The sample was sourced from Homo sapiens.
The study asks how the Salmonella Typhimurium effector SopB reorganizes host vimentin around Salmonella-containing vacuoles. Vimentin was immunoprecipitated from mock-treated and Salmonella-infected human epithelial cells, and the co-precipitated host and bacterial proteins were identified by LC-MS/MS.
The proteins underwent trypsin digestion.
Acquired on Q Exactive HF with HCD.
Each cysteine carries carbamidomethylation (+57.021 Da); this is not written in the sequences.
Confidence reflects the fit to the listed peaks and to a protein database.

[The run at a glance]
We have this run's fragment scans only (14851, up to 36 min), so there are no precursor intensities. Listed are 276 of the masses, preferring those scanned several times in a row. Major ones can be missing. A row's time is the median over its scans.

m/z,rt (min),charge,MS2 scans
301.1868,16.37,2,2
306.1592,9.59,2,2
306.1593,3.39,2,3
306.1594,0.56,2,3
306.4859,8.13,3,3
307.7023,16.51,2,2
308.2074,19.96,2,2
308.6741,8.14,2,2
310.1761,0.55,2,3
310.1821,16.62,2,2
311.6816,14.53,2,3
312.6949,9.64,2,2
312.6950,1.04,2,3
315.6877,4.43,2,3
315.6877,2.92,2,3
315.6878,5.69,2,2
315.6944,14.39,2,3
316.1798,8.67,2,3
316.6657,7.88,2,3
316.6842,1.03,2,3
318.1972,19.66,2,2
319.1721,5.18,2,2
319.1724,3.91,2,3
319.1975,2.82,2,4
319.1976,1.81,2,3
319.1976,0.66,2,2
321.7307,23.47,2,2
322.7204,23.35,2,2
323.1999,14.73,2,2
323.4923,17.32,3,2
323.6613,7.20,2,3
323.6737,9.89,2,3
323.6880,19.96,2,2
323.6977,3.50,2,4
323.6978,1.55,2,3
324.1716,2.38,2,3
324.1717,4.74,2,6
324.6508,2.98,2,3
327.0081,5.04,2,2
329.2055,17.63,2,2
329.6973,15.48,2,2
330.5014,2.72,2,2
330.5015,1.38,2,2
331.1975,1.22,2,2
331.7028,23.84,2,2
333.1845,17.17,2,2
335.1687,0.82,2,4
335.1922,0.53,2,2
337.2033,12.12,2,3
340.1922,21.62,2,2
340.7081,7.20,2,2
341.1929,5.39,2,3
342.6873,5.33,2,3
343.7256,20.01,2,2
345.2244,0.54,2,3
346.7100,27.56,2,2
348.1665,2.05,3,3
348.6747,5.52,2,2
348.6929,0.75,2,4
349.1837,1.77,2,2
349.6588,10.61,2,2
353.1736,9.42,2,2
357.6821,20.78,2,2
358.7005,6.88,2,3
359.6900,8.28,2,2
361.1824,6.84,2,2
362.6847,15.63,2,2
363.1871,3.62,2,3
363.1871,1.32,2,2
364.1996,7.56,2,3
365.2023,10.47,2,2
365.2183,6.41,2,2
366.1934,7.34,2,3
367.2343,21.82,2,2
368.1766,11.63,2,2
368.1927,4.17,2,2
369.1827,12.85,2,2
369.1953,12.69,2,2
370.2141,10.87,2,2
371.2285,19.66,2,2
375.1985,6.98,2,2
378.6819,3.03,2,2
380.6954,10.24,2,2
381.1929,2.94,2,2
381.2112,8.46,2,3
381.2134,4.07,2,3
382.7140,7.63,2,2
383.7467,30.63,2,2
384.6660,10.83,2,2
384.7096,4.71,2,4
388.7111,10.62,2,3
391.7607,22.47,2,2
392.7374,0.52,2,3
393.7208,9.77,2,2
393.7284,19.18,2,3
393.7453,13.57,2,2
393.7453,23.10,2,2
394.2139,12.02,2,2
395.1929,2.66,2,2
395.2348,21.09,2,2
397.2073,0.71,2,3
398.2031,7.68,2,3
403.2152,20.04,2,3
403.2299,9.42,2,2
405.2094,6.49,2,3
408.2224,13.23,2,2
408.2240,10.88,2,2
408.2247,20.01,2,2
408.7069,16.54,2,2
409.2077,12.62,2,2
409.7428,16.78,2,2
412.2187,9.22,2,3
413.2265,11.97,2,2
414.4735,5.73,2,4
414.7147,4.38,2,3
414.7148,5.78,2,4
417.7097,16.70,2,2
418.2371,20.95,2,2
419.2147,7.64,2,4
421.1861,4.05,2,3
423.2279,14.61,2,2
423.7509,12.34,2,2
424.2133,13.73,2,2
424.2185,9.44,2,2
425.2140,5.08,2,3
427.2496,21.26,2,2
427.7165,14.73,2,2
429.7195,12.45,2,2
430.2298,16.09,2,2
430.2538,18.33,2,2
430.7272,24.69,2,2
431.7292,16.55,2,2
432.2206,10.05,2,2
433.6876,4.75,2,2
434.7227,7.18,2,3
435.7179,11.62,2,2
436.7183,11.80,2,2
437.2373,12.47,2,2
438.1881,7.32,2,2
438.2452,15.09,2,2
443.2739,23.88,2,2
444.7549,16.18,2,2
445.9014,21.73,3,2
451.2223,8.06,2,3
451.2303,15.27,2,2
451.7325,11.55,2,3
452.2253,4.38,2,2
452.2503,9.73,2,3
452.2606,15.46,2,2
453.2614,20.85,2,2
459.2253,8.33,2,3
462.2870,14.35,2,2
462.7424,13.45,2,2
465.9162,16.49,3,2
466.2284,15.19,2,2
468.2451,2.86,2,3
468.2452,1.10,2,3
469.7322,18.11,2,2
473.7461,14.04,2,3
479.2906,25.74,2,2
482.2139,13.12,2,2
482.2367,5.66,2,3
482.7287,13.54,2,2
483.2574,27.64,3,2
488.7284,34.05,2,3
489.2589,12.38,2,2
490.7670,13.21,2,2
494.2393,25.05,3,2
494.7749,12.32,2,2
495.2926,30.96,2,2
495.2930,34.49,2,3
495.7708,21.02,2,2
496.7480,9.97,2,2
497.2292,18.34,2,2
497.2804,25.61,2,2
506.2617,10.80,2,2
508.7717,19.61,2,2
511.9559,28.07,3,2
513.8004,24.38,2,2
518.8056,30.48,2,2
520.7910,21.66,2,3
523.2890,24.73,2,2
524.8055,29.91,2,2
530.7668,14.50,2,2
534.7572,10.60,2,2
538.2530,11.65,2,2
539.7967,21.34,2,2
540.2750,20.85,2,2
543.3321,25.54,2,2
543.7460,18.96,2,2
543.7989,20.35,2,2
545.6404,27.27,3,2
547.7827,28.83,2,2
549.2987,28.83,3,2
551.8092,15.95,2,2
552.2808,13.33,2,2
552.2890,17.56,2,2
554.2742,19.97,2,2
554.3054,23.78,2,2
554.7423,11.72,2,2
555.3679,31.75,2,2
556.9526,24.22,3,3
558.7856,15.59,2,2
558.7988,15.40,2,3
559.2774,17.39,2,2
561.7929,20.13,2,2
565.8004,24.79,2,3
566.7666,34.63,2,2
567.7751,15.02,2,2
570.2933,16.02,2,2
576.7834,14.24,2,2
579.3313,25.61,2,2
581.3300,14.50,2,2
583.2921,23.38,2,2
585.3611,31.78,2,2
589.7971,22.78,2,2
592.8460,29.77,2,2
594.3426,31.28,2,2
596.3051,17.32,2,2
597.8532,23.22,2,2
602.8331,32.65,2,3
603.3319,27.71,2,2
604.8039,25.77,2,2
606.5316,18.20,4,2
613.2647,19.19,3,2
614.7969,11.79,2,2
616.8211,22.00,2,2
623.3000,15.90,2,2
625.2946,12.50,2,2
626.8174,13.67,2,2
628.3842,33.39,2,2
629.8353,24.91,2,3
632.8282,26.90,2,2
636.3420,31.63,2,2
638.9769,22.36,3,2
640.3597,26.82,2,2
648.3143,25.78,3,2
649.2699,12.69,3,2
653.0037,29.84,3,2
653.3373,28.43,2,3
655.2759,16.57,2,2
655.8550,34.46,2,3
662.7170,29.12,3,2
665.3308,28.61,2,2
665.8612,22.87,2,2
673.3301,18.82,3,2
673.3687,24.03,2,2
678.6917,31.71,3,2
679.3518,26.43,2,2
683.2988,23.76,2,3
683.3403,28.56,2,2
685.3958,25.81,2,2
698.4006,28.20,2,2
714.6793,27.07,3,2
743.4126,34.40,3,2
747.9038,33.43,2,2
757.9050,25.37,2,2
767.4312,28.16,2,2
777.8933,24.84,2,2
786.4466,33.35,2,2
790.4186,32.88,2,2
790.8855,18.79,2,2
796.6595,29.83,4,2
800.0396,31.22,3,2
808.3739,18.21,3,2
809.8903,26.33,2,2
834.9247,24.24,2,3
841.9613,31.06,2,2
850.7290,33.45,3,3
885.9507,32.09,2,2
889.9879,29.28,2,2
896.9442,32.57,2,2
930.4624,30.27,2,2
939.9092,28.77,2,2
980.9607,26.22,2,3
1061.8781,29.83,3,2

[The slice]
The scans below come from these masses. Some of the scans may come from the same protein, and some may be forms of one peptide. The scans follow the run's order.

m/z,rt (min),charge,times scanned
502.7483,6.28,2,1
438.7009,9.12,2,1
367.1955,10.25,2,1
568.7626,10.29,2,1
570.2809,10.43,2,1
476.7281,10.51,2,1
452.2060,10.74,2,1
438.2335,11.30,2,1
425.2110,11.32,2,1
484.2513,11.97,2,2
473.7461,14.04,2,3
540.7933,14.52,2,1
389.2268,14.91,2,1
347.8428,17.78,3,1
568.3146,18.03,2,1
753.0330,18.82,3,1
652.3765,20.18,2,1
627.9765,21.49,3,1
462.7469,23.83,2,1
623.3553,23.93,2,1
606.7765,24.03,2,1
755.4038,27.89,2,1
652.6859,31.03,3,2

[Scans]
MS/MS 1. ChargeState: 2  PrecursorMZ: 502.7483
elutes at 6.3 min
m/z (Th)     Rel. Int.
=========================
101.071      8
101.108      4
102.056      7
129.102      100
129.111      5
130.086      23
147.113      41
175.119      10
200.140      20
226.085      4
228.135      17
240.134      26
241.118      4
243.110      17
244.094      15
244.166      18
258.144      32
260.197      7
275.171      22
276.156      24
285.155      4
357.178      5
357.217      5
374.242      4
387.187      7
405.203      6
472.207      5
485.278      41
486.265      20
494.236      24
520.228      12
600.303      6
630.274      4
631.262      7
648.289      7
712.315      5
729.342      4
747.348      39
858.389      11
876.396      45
Interpreted peaks: y1-H2O 129.10 | y7 876.40 | b4 485.28 | y1 147.11 | y6 747.35 | b2 258.14 | b2-H2O 240.13 | precursor-NH3 2+ 494.24 | y2 276.16 | y1-NH3 130.09 | internal-VQ-CO 200.14 | internal-VQ 228.14 | internal-QD 244.09 | y4 520.23 | b7 858.39 | immonium Q 101.07 | y5 648.29 | immonium E 102.06 | y5-NH3 631.26 | y3-H2O 387.19 | y3 405.20 | b5 600.30 | b6-NH3 712.32 | b3 357.22 | internal-EVQ 357.18 | internal-EVQD 472.21 | b6 729.34 | y5-H2O 630.27 | b2-NH3 241.12 | a1 101.11
Leading candidate: KEVQDEEK, very high, 99%
From: NAD(P)H dehydrogenase [quinone] 1 (NQO1, P15559)

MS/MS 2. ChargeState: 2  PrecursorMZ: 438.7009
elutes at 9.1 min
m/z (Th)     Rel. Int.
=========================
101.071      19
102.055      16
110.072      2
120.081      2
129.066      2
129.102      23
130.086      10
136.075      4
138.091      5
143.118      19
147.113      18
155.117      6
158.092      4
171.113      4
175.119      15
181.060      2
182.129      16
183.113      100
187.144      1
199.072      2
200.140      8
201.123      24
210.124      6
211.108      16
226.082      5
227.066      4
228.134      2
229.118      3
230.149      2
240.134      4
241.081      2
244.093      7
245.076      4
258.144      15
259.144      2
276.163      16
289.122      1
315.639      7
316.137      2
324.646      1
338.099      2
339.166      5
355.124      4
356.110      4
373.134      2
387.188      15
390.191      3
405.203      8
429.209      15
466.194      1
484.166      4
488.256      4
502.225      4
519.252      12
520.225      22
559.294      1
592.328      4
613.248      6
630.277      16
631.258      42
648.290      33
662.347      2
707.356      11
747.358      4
Relative to scan 1, this peptide measures about 128.09 Da lighter. Shared peaks include that scan's y1, y3, y4, y5 and y6. Moved by the same mass: scan 1's b3 to 229.12 (b2 here).
Interpreted peaks: y5-NH3 631.26 | y5 648.29 | a2 201.12 | y1-H2O 129.10 | y4 520.23 | immonium Q 101.07 | y1 147.11 | a1 102.06 | y5-H2O 630.28 | b2-H2O 211.11 | y2-H2O 258.14 | y3-H2O 387.19 | y1-NH3 130.09 | internal-VQ-CO 200.14 | y3 405.20 | y5-H2O 2+ 315.64 | internal-QD 244.09 | b3-H2O 339.17 | internal-DE-H2O 227.07 | y6 747.36 | internal-DE 245.08 | internal-QDE-H2O 355.12 | b2 229.12 | internal-QDE 373.13 | y5-NH3 2+ 316.14 | internal-VQ 228.13 | y5 2+ 324.65
Leading candidate: EVQDEEK, very high, 99%
From: NAD(P)H dehydrogenase [quinone] 1 (NQO1, P15559)

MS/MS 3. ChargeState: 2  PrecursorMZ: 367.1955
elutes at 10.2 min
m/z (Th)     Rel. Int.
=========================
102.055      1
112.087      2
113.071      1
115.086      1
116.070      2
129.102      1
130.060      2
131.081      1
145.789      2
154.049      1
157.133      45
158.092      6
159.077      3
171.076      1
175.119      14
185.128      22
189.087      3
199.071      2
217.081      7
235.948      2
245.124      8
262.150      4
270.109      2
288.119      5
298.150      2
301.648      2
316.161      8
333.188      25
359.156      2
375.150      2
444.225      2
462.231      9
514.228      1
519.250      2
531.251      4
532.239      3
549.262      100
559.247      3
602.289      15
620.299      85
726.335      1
Interpreted peaks: y5 549.26 | y6 620.30 | a2 157.13 | y3 333.19 | b2 185.13 | y6-H2O 602.29 | y1 175.12 | y4 462.23 | y2-NH3 245.12 | y3-NH3 316.16 | internal-SE 217.08 | y1-NH3 158.09 | internal-ASE 288.12 | y5-H2O 531.25 | y2 262.15 | internal-AS 159.08 | internal-SE-CO 189.09 | y5-NH3 532.24 | y4-H2O 444.23 | internal-ASE-H2O 270.11 | y6-H2O 2+ 301.65 | immonium R-NH3 112.09 | internal-ASEA 359.16 | internal-SEAS 375.15 | internal-SE-H2O 199.07 | immonium E 102.06 | internal-AS-CO 131.08
Leading candidate: IASEASR, very high, 99%
From: Histone H2B type 3-B (H2BC26, Q8N257) (or a close relative)

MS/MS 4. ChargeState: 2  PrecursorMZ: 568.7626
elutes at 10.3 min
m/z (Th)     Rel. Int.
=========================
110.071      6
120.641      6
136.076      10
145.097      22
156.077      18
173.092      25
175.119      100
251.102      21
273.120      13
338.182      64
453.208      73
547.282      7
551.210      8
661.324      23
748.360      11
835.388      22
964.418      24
Interpreted peaks: y1 175.12 | b2 173.09 | y7 661.32 | y9 835.39 | a2 145.10 | y8 748.36 | y5 547.28
Leading candidate: TAESSGGPSTSR, very high, 99%
From: General transcription and DNA repair factor IIH helicase/translocase subunit XPB (ERCC3, P19447)

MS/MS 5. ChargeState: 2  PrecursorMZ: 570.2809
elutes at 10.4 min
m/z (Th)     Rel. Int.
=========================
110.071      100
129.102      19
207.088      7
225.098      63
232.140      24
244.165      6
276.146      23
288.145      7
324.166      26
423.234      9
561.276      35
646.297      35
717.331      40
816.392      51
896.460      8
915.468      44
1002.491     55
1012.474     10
Interpreted peaks: immonium H 110.07 | b2 225.10 | y12 1002.49 | y10 816.39 | y11 915.47 | y9 717.33 | y8 646.30 | precursor-H2O 2+ 561.28 | b3 324.17 | y2 232.14 | b6 2+ 276.15 | b4 423.23 | b2-H2O 207.09
Leading candidate: HSVVAGGGGGEGR, very high, 99%
From: La-related protein 1 (LARP1, Q6PKG0)

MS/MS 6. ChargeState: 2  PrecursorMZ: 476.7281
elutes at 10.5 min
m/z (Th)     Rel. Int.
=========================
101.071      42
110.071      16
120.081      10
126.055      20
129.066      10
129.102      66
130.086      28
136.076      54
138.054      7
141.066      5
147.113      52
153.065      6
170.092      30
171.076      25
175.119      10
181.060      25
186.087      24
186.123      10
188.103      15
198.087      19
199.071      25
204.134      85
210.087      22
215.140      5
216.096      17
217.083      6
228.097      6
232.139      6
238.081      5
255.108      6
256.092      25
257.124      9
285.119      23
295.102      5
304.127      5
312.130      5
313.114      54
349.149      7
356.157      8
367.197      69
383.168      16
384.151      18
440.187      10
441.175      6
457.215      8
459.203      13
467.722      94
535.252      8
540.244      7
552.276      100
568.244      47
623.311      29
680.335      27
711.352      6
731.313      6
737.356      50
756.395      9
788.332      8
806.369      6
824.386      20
Interpreted peaks: y5 552.28 | precursor-H2O 2+ 467.72 | y2 204.13 | y3 367.20 | y1-H2O 129.10 | b4-NH3 313.11 | immonium Y 136.08 | y1 147.11 | y8 737.36 | b7-H2O 568.24 | a1 101.07 | y6 623.31 | y1-NH3 130.09 | y7 680.34 | b3-NH3 256.09 | b2-NH3 199.07 | internal-GQ 186.09 | y9 824.39 | b2-H2O 198.09 | b5-NH3 384.15 | b2 216.10 | b5-H2O 383.17 | a2 188.10 | y2-H2O 186.12 | internal-GA 129.07 | b6-H2O 440.19 | internal-AGQ 257.12 | y5-NH3 535.25 | b9-H2O 788.33 | internal-GQY 349.15 | b6-NH3 441.18 | b3-H2O 255.11 | b8-H2O 731.31 | b4-H2O 312.13
Leading candidate: QSGGAGQYGK, very high, 99%
From: Elongation factor G, mitochondrial (GFM1, Q96RP9)

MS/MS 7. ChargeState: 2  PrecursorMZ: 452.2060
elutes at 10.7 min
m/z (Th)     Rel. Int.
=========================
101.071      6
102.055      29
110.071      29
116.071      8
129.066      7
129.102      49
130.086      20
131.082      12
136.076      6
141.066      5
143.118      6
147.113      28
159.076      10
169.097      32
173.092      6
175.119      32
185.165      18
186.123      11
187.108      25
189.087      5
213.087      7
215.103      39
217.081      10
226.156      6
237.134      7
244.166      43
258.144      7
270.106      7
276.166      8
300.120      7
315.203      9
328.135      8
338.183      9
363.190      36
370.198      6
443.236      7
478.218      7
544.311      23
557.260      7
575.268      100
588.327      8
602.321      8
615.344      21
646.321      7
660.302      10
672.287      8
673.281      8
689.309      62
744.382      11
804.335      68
Interpreted peaks: y5 575.27 | y7 804.34 | y6 689.31 | y1-H2O 129.10 | b2 215.10 | y3 363.19 | immonium E 102.06 | y1 147.11 | a2 187.11 | y1-NH3 130.09 | internal-SE 217.08 | y6-NH3 672.29 | y5-H2O 557.26 | internal-PD 213.09 | y4 478.22 | internal-PDS 300.12 | y2-H2O 258.14 | internal-SE-CO 189.09
Leading candidate: VDNPDSEK, very high, 99%
From: Nucleoporin p54 (NUP54, Q7Z3B4)

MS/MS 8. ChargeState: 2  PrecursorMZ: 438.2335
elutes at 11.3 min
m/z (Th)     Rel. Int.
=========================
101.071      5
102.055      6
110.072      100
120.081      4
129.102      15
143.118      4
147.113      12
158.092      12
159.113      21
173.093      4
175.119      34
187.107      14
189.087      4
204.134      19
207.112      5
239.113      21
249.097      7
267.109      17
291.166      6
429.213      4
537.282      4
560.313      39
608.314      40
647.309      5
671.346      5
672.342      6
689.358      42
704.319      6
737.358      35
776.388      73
Interpreted peaks: nothing assigned
Leading candidate: unidentified

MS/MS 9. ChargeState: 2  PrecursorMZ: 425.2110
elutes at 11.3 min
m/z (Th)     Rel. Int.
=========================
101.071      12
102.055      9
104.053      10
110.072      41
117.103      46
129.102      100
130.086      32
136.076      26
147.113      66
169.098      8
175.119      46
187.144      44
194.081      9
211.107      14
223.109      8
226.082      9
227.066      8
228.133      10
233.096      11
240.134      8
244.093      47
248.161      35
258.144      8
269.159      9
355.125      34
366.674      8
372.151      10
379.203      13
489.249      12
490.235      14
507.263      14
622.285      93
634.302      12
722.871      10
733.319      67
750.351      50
Interpreted peaks: y1-H2O 129.10 | y5 622.29 | y6-NH3 733.32 | y1 147.11 | y6 750.35 | internal-QD 244.09 | y2 248.16 | y1-NH3 130.09 | y4 507.26 | b2-NH3 211.11 | y4-NH3 490.24 | y3 379.20 | immonium Q 101.07 | y4-H2O 489.25 | internal-MT 233.10 | b2 228.13 | internal-QDQ 372.15 | immonium M 104.05 | y6-H2O 2+ 366.67
Leading candidate: VQDQMTK, very high, 99%
From: Nucleoporin p54 (NUP54, Q7Z3B4)

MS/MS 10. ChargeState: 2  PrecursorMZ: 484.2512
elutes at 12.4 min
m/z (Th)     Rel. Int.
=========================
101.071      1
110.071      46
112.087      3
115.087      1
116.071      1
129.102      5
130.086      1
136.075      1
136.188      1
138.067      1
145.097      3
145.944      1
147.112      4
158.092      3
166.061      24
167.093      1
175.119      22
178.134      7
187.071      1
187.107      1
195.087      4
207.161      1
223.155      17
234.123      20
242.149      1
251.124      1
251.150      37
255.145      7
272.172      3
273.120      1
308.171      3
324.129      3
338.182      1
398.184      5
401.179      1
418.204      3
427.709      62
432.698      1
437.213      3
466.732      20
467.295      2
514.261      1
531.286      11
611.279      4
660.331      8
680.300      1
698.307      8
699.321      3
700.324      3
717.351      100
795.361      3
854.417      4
Interpreted peaks: y6 717.35 | y7 2+ 427.71 | immonium H 110.07 | b2 251.15 | y1 175.12 | a2 223.16 | y4 531.29 | y5 660.33 | y7 854.42 | internal-HG 195.09 | y3 418.20 | b3 308.17 | immonium R-NH3 112.09 | y6-NH3 700.32 | internal-HGE 324.13 | y1-NH3 158.09 | b4 437.21 | y3-NH3 401.18 | internal-GE 187.07 | immonium Q 101.07 | internal-HG-CO 167.09 | y2-NH3 273.12 | internal-LQ 242.15 | y4-NH3 514.26
Leading candidate: LHGELQDR, very high, 99%
From: Nucleolar RNA helicase 2 (DDX21, Q9NR30)

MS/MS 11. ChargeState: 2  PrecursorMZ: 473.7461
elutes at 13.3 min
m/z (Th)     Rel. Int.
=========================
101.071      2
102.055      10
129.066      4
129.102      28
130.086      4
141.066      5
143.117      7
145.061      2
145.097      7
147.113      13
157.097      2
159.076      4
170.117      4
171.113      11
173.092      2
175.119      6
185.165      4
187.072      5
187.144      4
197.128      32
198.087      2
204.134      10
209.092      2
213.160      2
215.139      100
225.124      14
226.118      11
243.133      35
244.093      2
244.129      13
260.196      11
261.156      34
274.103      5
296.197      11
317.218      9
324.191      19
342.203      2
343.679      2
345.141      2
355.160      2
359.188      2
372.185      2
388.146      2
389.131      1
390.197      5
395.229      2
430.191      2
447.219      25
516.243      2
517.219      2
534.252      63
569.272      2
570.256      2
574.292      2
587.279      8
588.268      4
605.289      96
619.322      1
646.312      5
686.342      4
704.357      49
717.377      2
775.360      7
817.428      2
Interpreted peaks: a2 215.14 | y6 605.29 | y5 534.25 | y7 704.36 | b2 243.13 | y2 261.16 | y1-H2O 129.10 | y4 447.22 | b3-H2O 324.19 | b2-H2O 225.12 | y1 147.11 | y2-NH3 244.13 | internal-VA 171.11 | a1 102.06 | y6-H2O 587.28 | internal-VA-CO 143.12 | internal-AS-H2O 141.07 | internal-SGE 274.10 | y3 390.20 | internal-GE 187.07 | y6-NH3 588.27 | internal-LV-CO 185.17 | internal-AS 159.08 | y1-NH3 130.09 | b7 686.34 | internal-ASGE 345.14 | internal-SGEN 388.15 | y5-H2O 516.24 | b3 342.20 | y3-H2O 372.19 | internal-SG 145.06 | y7-H2O 2+ 343.68 | internal-EN 244.09 | internal-LV 213.16 | y4-NH3 430.19 | b4-H2O 395.23
Leading candidate: ELVASGENK, very high, 99%
From: Glutaminase kidney isoform, mitochondrial (GLS, O94925)

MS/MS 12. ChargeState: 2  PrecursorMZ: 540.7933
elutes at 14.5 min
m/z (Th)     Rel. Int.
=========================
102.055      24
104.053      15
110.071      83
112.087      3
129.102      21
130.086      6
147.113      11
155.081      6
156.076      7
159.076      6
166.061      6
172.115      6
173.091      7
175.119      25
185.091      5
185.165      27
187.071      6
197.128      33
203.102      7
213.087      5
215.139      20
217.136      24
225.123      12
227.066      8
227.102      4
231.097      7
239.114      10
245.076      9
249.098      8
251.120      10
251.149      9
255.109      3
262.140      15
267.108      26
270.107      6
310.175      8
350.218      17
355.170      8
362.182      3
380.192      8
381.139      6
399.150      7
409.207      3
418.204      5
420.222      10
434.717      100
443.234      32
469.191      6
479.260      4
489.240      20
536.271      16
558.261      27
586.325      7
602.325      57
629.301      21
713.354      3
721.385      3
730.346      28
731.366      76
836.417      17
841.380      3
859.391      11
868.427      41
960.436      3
Interpreted peaks: y7 2+ 434.72 | immonium H 110.07 | y6 731.37 | y5 602.33 | y7 868.43 | a2 185.17 | internal-HE 267.11 | y1 175.12 | immonium E 102.06 | y4 489.24 | b3 350.22 | internal-HE-CO 239.11 | internal-IH 251.15 | internal-HE-H2O 249.10 | internal-IHE 380.19 | y3 418.20 | b4 479.26 | immonium R-NH3 112.09 | internal-IHE-H2O 362.18 | y6-H2O 713.35
Leading candidate: VIHELANER, very high, 99%
From: DNA topoisomerase 2-beta (TOP2B, Q02880)

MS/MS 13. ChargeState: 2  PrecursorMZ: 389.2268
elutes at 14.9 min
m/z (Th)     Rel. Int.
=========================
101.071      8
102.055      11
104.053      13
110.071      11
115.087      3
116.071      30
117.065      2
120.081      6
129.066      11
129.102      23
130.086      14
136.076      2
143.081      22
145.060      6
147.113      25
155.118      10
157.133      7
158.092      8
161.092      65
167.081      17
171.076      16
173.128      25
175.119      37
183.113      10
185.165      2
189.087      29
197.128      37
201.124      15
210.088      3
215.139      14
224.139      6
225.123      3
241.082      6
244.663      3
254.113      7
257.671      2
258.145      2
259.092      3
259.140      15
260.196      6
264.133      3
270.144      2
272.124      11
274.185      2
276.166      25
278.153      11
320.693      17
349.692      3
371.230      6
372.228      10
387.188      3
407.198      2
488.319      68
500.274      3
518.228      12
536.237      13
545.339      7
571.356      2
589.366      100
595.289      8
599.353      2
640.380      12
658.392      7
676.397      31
Interpreted peaks: y5 589.37 | y4 488.32 | a2 161.09 | internal-LT-H2O 197.13 | y1 175.12 | y6 676.40 | b2 189.09 | y2 276.17 | internal-TV-CO 173.13 | b2-H2O 171.08 | internal-TV 201.12 | y2-NH3 259.14 | internal-LT 215.14 | b3-H2O 272.12 | internal-TV-H2O 183.11 | y1-NH3 158.09 | y6-H2O 658.39 | y4 2+ 244.66 | y5-H2O 571.36
Leading candidate: TSTVLTR, high, 95%
From: PDZ and LIM domain protein 7 (PDLIM7, Q9NR12)

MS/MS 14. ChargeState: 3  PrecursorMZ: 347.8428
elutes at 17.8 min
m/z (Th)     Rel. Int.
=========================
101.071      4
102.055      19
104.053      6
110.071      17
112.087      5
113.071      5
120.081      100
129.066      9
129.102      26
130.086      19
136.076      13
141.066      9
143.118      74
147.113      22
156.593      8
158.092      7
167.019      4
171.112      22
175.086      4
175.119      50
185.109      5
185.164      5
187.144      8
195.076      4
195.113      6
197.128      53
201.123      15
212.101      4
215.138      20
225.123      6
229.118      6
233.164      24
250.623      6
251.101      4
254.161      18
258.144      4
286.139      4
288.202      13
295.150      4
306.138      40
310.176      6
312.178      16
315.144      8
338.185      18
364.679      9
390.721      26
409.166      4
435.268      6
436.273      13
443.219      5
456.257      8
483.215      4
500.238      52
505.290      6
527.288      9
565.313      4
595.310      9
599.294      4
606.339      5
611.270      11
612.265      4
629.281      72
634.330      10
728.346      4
Interpreted peaks: y5 629.28 | y4 500.24 | y1 175.12 | y5-H2O 2+ 306.14 | a2 215.14 | a1 102.06 | immonium H 110.07 | y2 312.18 | y5-H2O 611.27 | y6 2+ 364.68 | y2 2+ 156.59 | y5 2+ 315.14 | y1-NH3 158.09 | b2-H2O 225.12 | y4 2+ 250.62 | immonium M 104.05 | immonium R-NH3 112.09 | y3 443.22 | internal-VEG 286.14 | y2-NH3 295.15 | y4-NH3 483.22 | y6 728.35
Leading candidate: ELAVEGMHR, very high, 99%
From: Leucine--tRNA ligase, cytoplasmic (LARS1, Q9P2J5)

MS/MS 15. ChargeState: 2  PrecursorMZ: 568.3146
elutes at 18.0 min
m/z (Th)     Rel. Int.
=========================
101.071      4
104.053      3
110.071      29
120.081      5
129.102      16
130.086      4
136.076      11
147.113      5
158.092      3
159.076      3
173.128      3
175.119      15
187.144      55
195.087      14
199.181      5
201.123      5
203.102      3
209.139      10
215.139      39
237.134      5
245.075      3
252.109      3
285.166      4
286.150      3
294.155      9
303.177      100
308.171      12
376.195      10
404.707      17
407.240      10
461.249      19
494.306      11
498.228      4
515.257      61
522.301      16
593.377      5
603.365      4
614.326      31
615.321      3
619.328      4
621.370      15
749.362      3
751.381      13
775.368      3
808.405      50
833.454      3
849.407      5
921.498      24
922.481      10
Interpreted peaks: y2 303.18 | y4 515.26 | a2 187.14 | y7 808.41 | b2 215.14 | y5 614.33 | immonium H 110.07 | y8 921.50 | y8 2+ 461.25 | y7 2+ 404.71 | b5 522.30 | y1 175.12 | b6 621.37 | internal-GH 195.09 | y6 751.38 | internal-IGH 308.17 | a5 494.31 | y6 2+ 376.20 | internal-HV-CO 209.14 | internal-IGHV 407.24 | internal-GHV 294.16 | a6 593.38 | internal-HV 237.13 | y4-NH3 498.23 | y2-H2O 285.17 | immonium Q 101.07 | b6-H2O 603.37 | b8 833.45 | y2-NH3 286.15 | y1-NH3 158.09
Leading candidate: TLIGHVPDQR, very high, 99%
From: Phosphoenolpyruvate carboxykinase [GTP], mitochondrial (PCK2, Q16822)

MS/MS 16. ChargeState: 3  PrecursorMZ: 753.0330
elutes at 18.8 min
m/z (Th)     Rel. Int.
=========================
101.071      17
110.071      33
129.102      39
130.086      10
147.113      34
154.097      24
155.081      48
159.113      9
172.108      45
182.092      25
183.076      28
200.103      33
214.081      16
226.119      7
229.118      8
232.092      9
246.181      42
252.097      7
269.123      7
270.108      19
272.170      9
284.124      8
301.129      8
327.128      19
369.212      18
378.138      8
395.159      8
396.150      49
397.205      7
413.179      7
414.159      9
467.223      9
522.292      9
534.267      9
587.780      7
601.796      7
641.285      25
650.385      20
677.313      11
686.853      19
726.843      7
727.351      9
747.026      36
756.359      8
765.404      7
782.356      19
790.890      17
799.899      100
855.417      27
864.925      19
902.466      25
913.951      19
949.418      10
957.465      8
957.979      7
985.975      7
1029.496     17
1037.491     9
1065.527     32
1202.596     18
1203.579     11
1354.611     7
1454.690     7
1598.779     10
Interpreted peaks: nothing assigned
Leading candidate: no confident match

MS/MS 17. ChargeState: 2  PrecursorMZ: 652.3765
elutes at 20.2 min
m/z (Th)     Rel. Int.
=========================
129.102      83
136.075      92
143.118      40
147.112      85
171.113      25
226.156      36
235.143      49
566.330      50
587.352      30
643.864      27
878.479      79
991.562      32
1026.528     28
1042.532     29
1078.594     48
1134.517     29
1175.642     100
Interpreted peaks: y11 1175.64 | y1 147.11 | y1-H2O 129.10 | y8 878.48 | y10 1078.59 | b2 226.16 | y9 991.56 | precursor-NH3 2+ 643.86
Leading candidate: KPSISITTESLK, high, 90%
From: Apoptotic chromatin condensation inducer in the nucleus (ACIN1, Q9UKV3)

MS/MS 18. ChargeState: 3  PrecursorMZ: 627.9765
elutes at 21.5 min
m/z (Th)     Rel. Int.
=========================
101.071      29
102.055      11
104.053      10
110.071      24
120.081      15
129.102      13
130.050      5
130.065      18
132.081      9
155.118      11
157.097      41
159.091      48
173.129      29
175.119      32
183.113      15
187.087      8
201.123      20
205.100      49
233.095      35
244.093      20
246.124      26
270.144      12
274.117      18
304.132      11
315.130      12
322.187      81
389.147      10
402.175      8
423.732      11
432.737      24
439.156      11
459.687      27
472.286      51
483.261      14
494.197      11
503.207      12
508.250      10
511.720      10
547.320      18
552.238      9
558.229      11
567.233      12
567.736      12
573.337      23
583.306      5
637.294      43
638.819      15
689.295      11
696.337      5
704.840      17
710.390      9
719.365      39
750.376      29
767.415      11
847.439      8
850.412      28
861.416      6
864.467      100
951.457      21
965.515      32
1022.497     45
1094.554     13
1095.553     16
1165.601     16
Interpreted peaks: y8 864.47 | y4 472.29 | immonium W 159.09 | y9 965.52 | y1 175.12 | a2 173.13 | immonium Q 101.07 | internal-SW-CO 246.12 | immonium H 110.07 | y8 2+ 432.74 | y5 573.34 | b2 201.12 | internal-DQ 244.09 | internal-SW 274.12 | y13 2+ 704.84 | y11 1165.60 | y10 isotope 1095.55 | b2-H2O 183.11 | y12-NH3 2+ 638.82 | y9 2+ 483.26 | y10 1094.55 | internal-DQA 315.13 | b3-H2O 270.14 | y8-H2O 2+ 423.73 | immonium E 102.06 | y7 767.42 | internal-SWD 389.15 | y6 710.39 | y8-NH3 847.44 | y11 2+ 583.31 | y13-NH3 2+ 696.34
Leading candidate: LSSWDQAETPGHTPSLR, very high, 99%
From: Splicing factor 3B subunit 1 (SF3B1, O75533)

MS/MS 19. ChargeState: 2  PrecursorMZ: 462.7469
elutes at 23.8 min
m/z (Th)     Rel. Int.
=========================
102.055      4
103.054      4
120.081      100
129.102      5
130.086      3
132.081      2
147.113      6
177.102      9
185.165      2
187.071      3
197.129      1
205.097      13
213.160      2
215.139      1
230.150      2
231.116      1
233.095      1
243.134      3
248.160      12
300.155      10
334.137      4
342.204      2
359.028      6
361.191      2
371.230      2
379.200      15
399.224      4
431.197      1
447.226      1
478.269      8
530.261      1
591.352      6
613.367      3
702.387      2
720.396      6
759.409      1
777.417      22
Interpreted peaks: immonium F 120.08 | y7 777.42 | y3 379.20 | b2 205.10 | y2 248.16 | internal-GEL 300.16 | a2 177.10 | y4 478.27 | y5 591.35 | y1 147.11 | y6 720.40 | y1-H2O 129.10 | b3 334.14 | immonium E 102.06 | internal-GELV 399.22 | y1-NH3 130.09 | internal-GE 187.07 | internal-EL 243.13 | y2-H2O 230.15 | internal-ELV 342.20 | internal-LV 213.16 | y6-H2O 702.39 | internal-LV-CO 185.17 | y3-H2O 361.19 | y7-H2O 759.41 | internal-VM 231.12 | internal-MT 233.10 | internal-EL-CO 215.14 | b4 447.23
Leading candidate: FGELVMTK, very high, 99%
From: Trifunctional enzyme subunit alpha, mitochondrial (HADHA, P40939)

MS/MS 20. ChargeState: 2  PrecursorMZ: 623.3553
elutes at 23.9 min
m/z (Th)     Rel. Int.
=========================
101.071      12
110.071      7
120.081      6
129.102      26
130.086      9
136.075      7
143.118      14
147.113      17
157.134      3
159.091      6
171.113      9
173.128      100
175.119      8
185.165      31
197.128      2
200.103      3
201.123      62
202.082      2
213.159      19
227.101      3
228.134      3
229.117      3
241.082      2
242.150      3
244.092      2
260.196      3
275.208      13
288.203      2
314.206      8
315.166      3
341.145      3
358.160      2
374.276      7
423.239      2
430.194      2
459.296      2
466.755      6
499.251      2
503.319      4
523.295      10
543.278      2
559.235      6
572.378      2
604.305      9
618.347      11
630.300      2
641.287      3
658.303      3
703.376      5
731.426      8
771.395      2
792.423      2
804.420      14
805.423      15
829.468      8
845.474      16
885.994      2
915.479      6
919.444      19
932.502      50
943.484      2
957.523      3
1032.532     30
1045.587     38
Interpreted peaks: a2 173.13 | b2 201.12 | y8 932.50 | y9 1045.59 | y1-H2O 129.10 | y1 147.11 | y7 845.47 | y2 275.21 | y5 618.35 | y9 2+ 523.30 | y1-NH3 130.09 | y6 731.43 | b3 314.21 | y3 374.28 | y8-NH3 915.48 | y8 2+ 466.76 | y4 503.32 | internal-LSN 315.17 | internal-LD 229.12 | internal-NL 228.13 | internal-SN 202.08 | internal-SNLD 430.19 | y7 2+ 423.24 | internal-LDE 358.16
Leading candidate: SLLSNLDEVKK, very high, 99%
From: Programmed cell death 6-interacting protein (PDCD6IP, Q8WUM4)

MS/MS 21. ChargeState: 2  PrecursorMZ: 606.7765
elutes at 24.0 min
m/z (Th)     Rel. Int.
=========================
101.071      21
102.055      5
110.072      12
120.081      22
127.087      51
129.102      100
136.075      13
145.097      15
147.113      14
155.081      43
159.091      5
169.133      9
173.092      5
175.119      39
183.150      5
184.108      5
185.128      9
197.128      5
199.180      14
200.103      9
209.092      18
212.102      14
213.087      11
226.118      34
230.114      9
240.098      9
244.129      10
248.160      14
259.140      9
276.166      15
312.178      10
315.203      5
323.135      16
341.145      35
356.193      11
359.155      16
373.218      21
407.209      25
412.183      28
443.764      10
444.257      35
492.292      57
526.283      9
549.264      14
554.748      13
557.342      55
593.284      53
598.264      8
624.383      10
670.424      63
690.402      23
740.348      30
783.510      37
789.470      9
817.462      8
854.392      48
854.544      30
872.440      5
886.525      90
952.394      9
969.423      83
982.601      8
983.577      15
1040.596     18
Interpreted peaks: y7 969.42 | y4 593.28 | y6 854.39 | y1 175.12 | b3-H2O 341.15 | b2-H2O 226.12 | y5 740.35 | y3 407.21 | immonium F 120.08 | b3 359.16 | y2 276.17 | y8 2+ 549.26 | b2 244.13 | y7-NH3 952.39 | y2-NH3 259.14 | precursor-NH3 2+ 598.26 | immonium W 159.09
Leading candidate: DKDNFWMTR, very high, 99%
From: Actin-related protein 2 (ACTR2, P61160)
Probably co-isolated: ETQALILAPTR, 2+, precursor 606.85. Ions: y3 373.22 | y4 444.26 | y5 557.34 | y6 670.42 | y7 783.51 | y8 854.54 | y9 982.60

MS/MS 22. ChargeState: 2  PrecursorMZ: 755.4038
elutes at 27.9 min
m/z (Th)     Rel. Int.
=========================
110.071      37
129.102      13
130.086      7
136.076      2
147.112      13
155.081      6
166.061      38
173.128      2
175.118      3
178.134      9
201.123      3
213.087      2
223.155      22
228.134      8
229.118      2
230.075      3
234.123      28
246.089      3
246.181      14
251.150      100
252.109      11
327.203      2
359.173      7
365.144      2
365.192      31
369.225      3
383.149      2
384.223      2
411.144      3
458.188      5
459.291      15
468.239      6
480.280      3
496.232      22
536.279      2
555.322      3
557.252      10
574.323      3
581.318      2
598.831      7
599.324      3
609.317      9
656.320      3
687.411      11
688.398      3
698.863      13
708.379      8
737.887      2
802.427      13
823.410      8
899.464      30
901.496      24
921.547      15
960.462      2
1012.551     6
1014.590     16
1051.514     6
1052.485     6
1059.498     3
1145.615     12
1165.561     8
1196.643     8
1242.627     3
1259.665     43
Interpreted peaks: b2 251.15 | y11 1259.67 | immonium H 110.07 | b3 365.19 | y8 901.50 | a2 223.16 | b4 496.23 | y9 1014.59 | y4 459.29 | y2 246.18 | y1 147.11 | y1-H2O 129.10 | y7 802.43 | y12 2+ 698.86 | y10 1145.62 | internal-HN 252.11 | b5 609.32 | b7 823.41 | b10 1165.56 | b6 708.38 | internal-NMI 359.17 | y1-NH3 130.09 | b9 1051.51 | a4 468.24 | internal-DLDN 458.19 | y5 574.32 | y11-NH3 1242.63 | internal-NM 246.09 | internal-DL-CO 201.12 | internal-DN 230.08 | internal-DL 229.12 | a5 581.32 | internal-HNM 383.15
Leading candidate: LHNMIVDLDNVVK, high, 90%
From: MICOS complex subunit MIC60 (IMMT, Q16891)

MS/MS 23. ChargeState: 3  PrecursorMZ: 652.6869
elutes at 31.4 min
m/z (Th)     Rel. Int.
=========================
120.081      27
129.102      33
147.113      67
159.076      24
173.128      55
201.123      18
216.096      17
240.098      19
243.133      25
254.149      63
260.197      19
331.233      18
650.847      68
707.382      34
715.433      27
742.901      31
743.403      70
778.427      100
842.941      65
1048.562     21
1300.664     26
Interpreted peaks: y15 2+ 778.43 | y12 2+ 650.85 | y1 147.11 | y16 2+ 842.94 | b3-H2O 254.15 | internal-SL-CO 173.13 | y13 2+ 707.38 | y1-H2O 129.10 | y14 2+ 742.90 | y12 1300.66 | internal-LE 243.13 | b2 159.08 | y2 260.20 | internal-SL 201.12 | y3 331.23
Leading candidate: ASLEAAIADAEQRGELAIK, very high, 99%
From: Keratin, type II cytoskeletal 8 (KRT8, P05787) (or a close relative)

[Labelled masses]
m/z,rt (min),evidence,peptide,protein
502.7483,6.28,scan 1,KEVQDEEK,NQO1
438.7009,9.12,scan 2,EVQDEEK,NQO1
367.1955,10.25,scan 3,IASEASR,H2BC26 (or a close relative)
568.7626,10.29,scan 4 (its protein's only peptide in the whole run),TAESSGGPSTSR,ERCC3 (rests on one peptide)
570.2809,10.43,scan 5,HSVVAGGGGGEGR,LARP1
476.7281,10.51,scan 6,QSGGAGQYGK,GFM1
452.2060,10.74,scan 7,VDNPDSEK,NUP54
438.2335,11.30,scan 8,not assigned,-
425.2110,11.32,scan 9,VQDQMTK,NUP54
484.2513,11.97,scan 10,LHGELQDR,DDX21
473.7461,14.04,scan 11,ELVASGENK,GLS
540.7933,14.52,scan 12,VIHELANER,TOP2B
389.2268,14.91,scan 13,TSTVLTR,PDLIM7
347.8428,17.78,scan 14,ELAVEGMHR,LARS1
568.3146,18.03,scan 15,TLIGHVPDQR,PCK2
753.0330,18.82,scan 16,not assigned,-
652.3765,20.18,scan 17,KPSISITTESLK,ACIN1
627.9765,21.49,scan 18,LSSWDQAETPGHTPSLR,SF3B1
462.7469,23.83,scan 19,FGELVMTK,HADHA
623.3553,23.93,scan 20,SLLSNLDEVKK,PDCD6IP
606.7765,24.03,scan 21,DKDNFWMTR,ACTR2
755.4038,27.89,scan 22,LHNMIVDLDNVVK,IMMT
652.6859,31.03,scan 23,ASLEAAIADAEQRGELAIK,KRT8 (or a close relative)

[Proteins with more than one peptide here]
- Scans 1 and 2: 2 peptides of NAD(P)H dehydrogenase [quinone] 1 (NQO1, P15559). These scans cover residues 241-248 of its 274 residues.
- Scans 7 and 9: 2 peptides of Nucleoporin p54 (NUP54, Q7Z3B4). These scans cover residues 314-321 and 339-345 of its 507 residues.